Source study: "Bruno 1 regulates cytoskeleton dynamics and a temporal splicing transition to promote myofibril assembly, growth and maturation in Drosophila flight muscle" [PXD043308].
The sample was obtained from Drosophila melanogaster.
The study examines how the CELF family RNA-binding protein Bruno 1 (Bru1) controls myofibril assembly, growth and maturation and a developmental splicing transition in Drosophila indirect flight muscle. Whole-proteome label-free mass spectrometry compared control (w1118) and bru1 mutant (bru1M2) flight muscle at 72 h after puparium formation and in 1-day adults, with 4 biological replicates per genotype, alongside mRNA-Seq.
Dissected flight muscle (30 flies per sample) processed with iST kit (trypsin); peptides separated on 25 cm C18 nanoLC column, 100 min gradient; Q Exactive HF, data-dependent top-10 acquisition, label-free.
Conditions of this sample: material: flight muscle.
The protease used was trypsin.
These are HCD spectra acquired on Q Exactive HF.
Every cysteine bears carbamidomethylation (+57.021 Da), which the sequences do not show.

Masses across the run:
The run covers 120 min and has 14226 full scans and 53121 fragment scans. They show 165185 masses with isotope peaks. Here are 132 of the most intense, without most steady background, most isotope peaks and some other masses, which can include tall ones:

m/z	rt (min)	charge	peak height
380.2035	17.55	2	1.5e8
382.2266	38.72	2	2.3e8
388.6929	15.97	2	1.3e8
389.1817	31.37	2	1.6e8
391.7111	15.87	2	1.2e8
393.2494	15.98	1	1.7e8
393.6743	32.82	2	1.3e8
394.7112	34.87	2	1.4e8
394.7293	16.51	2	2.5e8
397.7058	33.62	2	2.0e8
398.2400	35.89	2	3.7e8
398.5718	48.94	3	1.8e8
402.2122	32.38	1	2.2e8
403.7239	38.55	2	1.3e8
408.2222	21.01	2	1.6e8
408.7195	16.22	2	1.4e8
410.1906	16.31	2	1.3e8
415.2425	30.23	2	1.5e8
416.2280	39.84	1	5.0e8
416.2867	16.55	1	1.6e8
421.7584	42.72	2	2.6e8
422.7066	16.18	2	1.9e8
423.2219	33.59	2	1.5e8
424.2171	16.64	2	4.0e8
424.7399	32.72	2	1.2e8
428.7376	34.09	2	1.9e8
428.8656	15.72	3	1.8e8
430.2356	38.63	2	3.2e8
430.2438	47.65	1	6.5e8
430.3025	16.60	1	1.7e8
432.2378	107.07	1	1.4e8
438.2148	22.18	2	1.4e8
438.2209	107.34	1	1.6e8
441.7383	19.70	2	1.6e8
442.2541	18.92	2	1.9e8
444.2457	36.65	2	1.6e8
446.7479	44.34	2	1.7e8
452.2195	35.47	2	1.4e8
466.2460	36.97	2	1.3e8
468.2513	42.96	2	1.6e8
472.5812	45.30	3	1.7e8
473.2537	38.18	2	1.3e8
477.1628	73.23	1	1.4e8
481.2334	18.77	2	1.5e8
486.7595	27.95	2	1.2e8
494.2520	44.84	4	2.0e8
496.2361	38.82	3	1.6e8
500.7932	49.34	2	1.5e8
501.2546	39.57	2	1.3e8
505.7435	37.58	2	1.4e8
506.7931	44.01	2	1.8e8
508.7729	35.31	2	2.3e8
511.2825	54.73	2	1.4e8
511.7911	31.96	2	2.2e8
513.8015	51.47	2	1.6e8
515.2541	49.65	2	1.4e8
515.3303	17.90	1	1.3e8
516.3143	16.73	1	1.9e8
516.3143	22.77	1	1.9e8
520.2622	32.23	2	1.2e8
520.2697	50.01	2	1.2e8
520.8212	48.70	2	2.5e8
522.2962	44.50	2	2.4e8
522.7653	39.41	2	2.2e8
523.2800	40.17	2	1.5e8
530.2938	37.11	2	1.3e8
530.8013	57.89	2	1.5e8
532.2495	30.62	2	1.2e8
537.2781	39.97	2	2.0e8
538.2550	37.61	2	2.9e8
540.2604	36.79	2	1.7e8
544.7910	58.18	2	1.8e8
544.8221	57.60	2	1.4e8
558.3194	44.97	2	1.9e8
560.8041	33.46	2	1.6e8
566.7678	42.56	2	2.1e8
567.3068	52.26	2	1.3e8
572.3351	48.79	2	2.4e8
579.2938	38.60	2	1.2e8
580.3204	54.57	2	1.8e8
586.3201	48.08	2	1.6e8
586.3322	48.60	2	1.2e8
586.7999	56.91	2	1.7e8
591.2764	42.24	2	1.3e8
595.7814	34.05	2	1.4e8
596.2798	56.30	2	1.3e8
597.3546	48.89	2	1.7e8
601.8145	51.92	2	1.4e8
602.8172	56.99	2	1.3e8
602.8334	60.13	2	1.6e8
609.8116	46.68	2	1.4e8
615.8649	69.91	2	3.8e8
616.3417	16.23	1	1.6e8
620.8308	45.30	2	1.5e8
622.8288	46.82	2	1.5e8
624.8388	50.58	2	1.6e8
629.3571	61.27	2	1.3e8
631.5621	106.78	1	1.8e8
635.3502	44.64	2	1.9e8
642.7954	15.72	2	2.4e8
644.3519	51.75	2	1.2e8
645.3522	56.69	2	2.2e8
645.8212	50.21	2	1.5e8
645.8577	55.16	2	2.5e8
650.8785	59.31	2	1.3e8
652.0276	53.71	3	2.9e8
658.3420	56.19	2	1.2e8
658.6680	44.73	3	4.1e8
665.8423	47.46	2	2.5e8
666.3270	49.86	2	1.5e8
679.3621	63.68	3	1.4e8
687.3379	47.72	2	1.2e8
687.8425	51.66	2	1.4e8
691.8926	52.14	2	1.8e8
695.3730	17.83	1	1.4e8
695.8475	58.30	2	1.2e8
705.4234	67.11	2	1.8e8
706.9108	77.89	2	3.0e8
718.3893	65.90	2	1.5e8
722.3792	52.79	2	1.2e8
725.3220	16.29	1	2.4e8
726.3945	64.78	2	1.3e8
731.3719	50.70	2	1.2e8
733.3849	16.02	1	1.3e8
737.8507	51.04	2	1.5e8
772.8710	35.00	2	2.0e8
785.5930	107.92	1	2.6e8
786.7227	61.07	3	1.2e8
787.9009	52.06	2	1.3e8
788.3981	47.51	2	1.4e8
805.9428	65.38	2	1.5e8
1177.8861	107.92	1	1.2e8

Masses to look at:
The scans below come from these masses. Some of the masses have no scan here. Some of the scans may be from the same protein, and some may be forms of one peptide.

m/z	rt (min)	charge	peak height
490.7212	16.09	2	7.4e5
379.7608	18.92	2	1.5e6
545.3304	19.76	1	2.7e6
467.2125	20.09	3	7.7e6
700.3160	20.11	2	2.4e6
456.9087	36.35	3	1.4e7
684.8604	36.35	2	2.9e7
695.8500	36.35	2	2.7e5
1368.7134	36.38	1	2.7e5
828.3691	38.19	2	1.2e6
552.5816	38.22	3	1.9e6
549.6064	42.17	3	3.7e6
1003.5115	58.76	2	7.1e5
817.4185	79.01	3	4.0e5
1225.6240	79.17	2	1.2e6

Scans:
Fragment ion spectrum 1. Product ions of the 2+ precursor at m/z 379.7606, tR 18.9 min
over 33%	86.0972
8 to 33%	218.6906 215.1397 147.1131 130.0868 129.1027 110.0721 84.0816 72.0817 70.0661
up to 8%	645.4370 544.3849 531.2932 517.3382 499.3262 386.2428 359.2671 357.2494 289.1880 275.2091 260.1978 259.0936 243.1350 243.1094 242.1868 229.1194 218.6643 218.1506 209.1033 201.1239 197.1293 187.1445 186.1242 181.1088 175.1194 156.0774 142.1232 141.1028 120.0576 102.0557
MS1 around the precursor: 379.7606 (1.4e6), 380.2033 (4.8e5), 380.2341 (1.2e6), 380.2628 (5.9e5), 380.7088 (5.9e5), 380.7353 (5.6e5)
Peptide matches: {"TVKAVLK": "about even, 60%", "ISGKILK": "less likely, 15%"}
The evidence is split between these peptides.
Fragment matches, taking the likeliest candidate: immonium L/I (86.0972); y1-18 (129.1027); y1 (147.1131); immonium V (72.0817); immonium K-17 (84.0816); y1-17 (130.0868); b2 (201.1239); b5 (499.3262); y2-18 (242.1868); y2 (260.1978); y3 (359.2671)

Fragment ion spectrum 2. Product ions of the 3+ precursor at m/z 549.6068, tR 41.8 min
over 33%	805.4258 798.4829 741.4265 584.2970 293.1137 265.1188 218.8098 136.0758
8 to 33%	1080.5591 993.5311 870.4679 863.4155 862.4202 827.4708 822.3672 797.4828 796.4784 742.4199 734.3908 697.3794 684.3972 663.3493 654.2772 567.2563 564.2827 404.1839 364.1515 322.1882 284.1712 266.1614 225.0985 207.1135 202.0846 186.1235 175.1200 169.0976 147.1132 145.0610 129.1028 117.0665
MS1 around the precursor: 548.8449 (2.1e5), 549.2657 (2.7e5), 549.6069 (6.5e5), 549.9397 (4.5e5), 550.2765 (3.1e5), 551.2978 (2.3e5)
Peptide matches: {"SGGEVHSPAQLWNHK": "almost certain, 99%"}
Fragment matches: y4 (584.2970); y8 (993.5311); b2 (145.0610); b6 (567.2563); y1-18 (129.1028); y5 (697.3794); b9 (822.3672); a2 (117.0665); y1 (147.1132); b7 (654.2772); y9 (1080.5591); b3 (202.0846); y2-18 (266.1614); y2 (284.1712)

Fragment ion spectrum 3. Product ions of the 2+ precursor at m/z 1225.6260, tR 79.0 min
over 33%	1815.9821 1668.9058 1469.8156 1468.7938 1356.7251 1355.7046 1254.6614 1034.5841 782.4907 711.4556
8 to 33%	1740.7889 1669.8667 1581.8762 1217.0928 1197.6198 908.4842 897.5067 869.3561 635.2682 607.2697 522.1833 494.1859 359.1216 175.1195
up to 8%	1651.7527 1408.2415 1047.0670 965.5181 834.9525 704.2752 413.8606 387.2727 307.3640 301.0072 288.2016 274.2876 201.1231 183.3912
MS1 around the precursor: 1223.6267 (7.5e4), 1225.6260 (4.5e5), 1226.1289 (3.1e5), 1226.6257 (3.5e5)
Peptide matches: {"GGEDYIFSLLTGYHDAPAGVVLR": "almost certain, 99%"}
Fragment matches: y8 (782.4907); y12 (1254.6614); y13 (1355.7046); y14 (1468.7938); y16 (1668.9058); y7 (711.4556); y10 (1034.5841); y17 (1815.9821); b5 (522.1833); y9 (897.5067); y17^2 (908.4842); y11 (1197.6198); y15 (1581.8762); b4 (359.1216); a6 (607.2697); b8 (869.3561); y1 (175.1195); a5 (494.1859); b6 (635.2682); p-17^2 (1217.0928); y16^2 (834.9525); y3 (387.2727); SL internal (201.1231); y2 (288.2016)

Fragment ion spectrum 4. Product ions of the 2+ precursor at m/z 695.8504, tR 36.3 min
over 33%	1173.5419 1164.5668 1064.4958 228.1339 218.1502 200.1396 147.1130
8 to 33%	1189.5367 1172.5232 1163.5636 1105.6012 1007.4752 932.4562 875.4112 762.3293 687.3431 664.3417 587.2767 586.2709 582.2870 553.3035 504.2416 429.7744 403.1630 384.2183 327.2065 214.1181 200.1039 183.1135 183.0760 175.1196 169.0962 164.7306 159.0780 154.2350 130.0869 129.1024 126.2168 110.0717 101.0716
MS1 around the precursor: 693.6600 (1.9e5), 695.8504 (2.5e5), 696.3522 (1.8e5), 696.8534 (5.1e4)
Peptide matches: {"NLVGVTHTEAEAK and a sodium ion in place of a proton (+21.982 Da), position not fixed by the fragments": "about even, 40%"}
Fragment matches: a2 (200.1396); b2 (228.1339); y10 (1064.4958); y1 (147.1130); b11 (1173.5419); y2 (218.1502); y11 M+1 (1164.5668); y11 (1163.5636); y1-18 (129.1024); y11^2 (582.2870); y1-17 (130.0869); b11^2 (587.2767); b3 (327.2065); immonium H (110.0717); y9^2 (504.2416); p-17^2 (687.3431); b4 (384.2183); y9 (1007.4752)

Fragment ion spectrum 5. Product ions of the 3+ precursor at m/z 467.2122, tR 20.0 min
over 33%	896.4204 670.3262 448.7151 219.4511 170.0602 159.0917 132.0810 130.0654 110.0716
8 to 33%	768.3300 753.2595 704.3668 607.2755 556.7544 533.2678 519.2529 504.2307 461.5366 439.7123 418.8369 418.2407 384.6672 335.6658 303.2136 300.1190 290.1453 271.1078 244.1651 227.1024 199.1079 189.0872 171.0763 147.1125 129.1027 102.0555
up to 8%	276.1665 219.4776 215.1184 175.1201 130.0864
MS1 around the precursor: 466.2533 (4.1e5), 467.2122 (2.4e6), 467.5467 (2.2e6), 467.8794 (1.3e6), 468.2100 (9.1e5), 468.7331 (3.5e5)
Peptide matches: {"WTSEPEHDDRK": "almost certain, 99%"}
Fragment matches: immonium W (159.0917); y7^2 (448.7151); y7 (896.4204); immonium H (110.0716); y5 (670.3262); y8-18^2 (504.2307); y3 (418.2407); y4 (533.2678); y5^2 (335.6658); y1-18 (129.1027); y2 (303.2136); immonium E (102.0555); TS internal (189.0872); EP internal (227.1024); y9^2 (556.7544); p-17^3 (461.5366); TS-18 internal (171.0763); y10^2 (607.2755); y1 (147.1125); y7-18^2 (439.7123); EP-28 internal (199.1079); y1-17 (130.0864)

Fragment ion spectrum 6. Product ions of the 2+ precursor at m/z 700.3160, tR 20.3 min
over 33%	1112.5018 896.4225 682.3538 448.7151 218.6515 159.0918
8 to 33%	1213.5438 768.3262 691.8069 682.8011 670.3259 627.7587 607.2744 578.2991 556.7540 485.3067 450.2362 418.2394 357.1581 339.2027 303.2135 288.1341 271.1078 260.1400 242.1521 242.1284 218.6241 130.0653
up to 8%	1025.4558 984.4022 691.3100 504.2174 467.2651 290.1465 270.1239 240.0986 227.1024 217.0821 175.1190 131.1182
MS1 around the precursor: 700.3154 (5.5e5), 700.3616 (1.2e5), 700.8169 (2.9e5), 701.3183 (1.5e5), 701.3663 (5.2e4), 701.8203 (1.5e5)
The same neutral mass as scan 5, at another charge and at about the same time. Recurring here: that scan's y2, y3, y5, y7, y7^2, y9^2 and y10^2.
Peptide matches: {"WTSEPEHDDRK": "almost certain, 99%"}
Fragment matches: y7 (896.4225); y9 (1112.5018); immonium W (159.0918); y7^2 (448.7151); p-17^2 (691.8069); y3 (418.2394); y2 (303.2135); b3-18 (357.1581); b2 (288.1341); y10^2 (607.2744); y5 (670.3259); y10 (1213.5438); a2 (260.1400); y9^2 (556.7540); b2-18 (270.1239); SE internal (217.0821); EP internal (227.1024); y8 (1025.4558); p-18^2 (691.3100)

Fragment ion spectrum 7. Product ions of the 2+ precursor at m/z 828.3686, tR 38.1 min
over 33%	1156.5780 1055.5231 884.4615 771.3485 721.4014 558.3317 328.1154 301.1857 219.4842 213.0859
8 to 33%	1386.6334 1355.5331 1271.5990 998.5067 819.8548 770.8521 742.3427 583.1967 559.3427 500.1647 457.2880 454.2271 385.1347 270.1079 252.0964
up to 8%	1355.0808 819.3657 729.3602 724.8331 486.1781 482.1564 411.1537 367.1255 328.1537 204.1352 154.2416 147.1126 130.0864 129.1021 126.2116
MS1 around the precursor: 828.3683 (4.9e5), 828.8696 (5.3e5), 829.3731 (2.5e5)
Peptide matches: {"DGPDDTGNYYTRPGK": "almost certain, 99%"}
Fragment matches: y9 (1055.5231); y6 (721.4014); y3 (301.1857); y7 (884.4615); y5 (558.3317); y10 (1156.5780); PDD internal (328.1154); y14^2 M+1 (771.3485); PD internal (213.0859); y13^2 (742.3427); y8 (998.5067); y14^2 (770.8521); y11 (1271.5990); b4 (385.1347); y12 (1386.6334); b3 (270.1079); p-17^2 (819.8548); y4 (457.2880); b6-18 (583.1967); b5 (500.1647); b12 (1355.5331); b3-18 (252.0964); b4-18 (367.1255); y1-18 (129.1021); b5-18 (482.1564); p-18^2 (819.3657); y2 (204.1352); y1 (147.1126); y1-17 (130.0864)

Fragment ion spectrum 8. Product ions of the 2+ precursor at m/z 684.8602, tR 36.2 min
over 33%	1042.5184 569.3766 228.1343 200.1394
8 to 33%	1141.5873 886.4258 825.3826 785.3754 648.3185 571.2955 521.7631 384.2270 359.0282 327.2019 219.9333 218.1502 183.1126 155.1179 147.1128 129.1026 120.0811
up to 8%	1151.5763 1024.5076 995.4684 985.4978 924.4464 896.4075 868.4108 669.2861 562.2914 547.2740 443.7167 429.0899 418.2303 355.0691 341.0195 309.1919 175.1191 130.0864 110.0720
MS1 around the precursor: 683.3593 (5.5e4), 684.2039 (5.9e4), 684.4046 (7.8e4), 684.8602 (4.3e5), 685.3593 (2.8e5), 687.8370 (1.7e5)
Peptide matches: {"NLVGVTHTEAEAK": "almost certain, 99%"}
Fragment matches: a2 (200.1394); b2 (228.1343); y10 (1042.5184); y8 (886.4258); y11 (1141.5873); b3 (327.2019); y2 (218.1502); y11^2 (571.2955); y1-18 (129.1026); y7 (785.3754); y10^2 (521.7631); y1 (147.1128); y6 (648.3185); b4 (384.2270); y9 (985.4978); y1-17 (130.0864); b11 (1151.5763); y10-18 (1024.5076); y5 (547.2740); y4 (418.2303); y8-18 (868.4108); b3-18 (309.1919); immonium H (110.0720); y8^2 (443.7167); y11-18^2 (562.2914)

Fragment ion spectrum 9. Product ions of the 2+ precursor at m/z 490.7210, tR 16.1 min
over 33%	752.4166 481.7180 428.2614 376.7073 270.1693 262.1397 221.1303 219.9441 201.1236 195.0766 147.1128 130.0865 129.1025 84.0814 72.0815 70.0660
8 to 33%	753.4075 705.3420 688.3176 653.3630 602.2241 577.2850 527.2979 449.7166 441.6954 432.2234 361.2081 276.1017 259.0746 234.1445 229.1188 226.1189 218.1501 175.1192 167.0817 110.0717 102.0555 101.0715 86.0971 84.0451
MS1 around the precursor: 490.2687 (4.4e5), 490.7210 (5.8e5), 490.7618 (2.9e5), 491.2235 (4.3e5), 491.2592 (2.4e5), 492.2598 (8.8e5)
Peptide matches: {"QM(ox)QSEVDK": "almost certain, 99%"}
Fragment matches: y1-18 (129.1025); y1 (147.1128); y2 (262.1397); immonium V (72.0815); p-18^2 (481.7180); immonium K-17 (84.0814); y1-17 (130.0865); y5 (577.2850); a1 (101.0715); y6-17 (688.3176); b2-17 (259.0746); immonium E-18 (84.0451); y6 (705.3420); y3 (361.2081); immonium E (102.0555); b2 (276.1017); b5-18 (602.2241)

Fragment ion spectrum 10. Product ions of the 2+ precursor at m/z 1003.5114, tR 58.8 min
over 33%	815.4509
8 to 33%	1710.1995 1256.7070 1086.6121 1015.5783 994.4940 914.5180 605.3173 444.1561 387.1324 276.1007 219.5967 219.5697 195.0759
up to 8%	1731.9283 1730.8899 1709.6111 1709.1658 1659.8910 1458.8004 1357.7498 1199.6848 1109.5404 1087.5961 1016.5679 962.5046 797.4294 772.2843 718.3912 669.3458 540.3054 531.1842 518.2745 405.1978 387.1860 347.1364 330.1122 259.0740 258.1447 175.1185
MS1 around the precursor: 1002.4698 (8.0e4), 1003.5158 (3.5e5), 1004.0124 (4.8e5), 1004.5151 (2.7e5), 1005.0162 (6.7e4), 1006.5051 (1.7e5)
Peptide matches: {"QM(ox)AGGSTTGLATVPLSLEEK": "almost certain, 99%"}
Fragment matches: y7 (815.4509); y10 (1086.6121); y9 (1015.5783); b5-17 (444.1561); y12 (1256.7070); y5 (605.3173); p-18^2 (994.4940); y8 (914.5180); b2 (276.1007); b4-17 (387.1324); b2-17 (259.0740); y13 (1357.7498); y4 (518.2745); b3-17 (330.1122); PLSLE internal (540.3054); b18 (1730.8899); y11 (1199.6848); y7-18 (797.4294); PLSLEE internal (669.3458); y2-18 (258.1447); b6-17 (531.1842); y17 (1659.8910); b3 (347.1364); y3 (405.1978); y14 (1458.8004); y6 (718.3912); y3-18 (387.1860)

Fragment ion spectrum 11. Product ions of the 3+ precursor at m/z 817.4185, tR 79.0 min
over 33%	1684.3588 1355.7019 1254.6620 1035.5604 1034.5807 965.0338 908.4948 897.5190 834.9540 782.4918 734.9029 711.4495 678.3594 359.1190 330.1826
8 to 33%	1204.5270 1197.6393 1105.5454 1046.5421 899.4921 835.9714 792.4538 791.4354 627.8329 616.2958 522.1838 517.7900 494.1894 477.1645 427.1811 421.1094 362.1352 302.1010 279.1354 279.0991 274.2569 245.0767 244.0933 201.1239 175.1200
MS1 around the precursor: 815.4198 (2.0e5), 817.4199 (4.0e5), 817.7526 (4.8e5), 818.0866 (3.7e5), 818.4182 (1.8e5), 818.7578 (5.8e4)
Same neutral mass as scan 3, in a different charge state and at about the same time. Recurring here: scan 3's y8, y9, y10, y11, y12, y13, y16^2 and y17^2.
Peptide matches: {"GGEDYIFSLLTGYHDAPAGVVLR": "almost certain, 99%"}
Fragment matches: y17^2 (908.4948); y8 (782.4918); y12 (1254.6620); y10 (1034.5807); y9 (897.5190); y7 (711.4495); y16^2 (834.9540); y13 (1355.7019); b4 (359.1190); y18^2 (965.0338); y14^2 (734.9029); y13^2 (678.3594); y10^2 (517.7900); a5 (494.1894); y1 (175.1200); b5 (522.1838); DY internal (279.0991); b3 (244.0933); ED internal (245.0767); y17-18^2 (899.4921); y11 (1197.6393); y15^2 (791.4354); GED internal (302.1010); y12^2 (627.8329); SL internal (201.1239)

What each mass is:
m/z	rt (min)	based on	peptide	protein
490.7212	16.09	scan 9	QM(ox)QSEVDK	Pabp2
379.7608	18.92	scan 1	TVKAVLK (uncertain)	-
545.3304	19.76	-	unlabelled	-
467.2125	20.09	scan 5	WTSEPEHDDRK	Cyt-c1
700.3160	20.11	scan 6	WTSEPEHDDRK	Cyt-c1
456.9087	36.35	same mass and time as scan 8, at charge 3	NLVGVTHTEAEAK	Cyt-c1
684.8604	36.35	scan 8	NLVGVTHTEAEAK	Cyt-c1
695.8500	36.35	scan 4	NLVGVTHTEAEAK plus a sodium ion in place of a proton (+21.982 Da), site not determined (only a guess)	Cyt-c1, if the peptide is right
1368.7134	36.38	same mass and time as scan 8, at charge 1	NLVGVTHTEAEAK	Cyt-c1
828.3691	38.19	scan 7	DGPDDTGNYYTRPGK	Cyt-c1
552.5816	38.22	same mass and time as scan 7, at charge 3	DGPDDTGNYYTRPGK	Cyt-c1
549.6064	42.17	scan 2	SGGEVHSPAQLWNHK	Cyt-c1
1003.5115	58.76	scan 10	QM(ox)AGGSTTGLATVPLSLEEK	Pabp2
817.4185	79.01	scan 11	GGEDYIFSLLTGYHDAPAGVVLR	Cyt-c1
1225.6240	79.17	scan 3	GGEDYIFSLLTGYHDAPAGVVLR	Cyt-c1

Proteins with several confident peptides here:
- Scans 2, 3, 5, 6, 7, 8 and 11: 5 peptides of Cytochrome c1, heme protein, mitochondrial (Cyt-c1, Q9VRL0). These scans cover residues 66-80, 115-127, 137-151, 187-209 and 257-267 of its 307 residues. Scan 4 may belong here too.
- Scans 9 and 10: 2 peptides of Polyadenylate-binding protein 2 (Pabp2, Q7KNF2). These scans cover residues 63-90 of its 224 residues.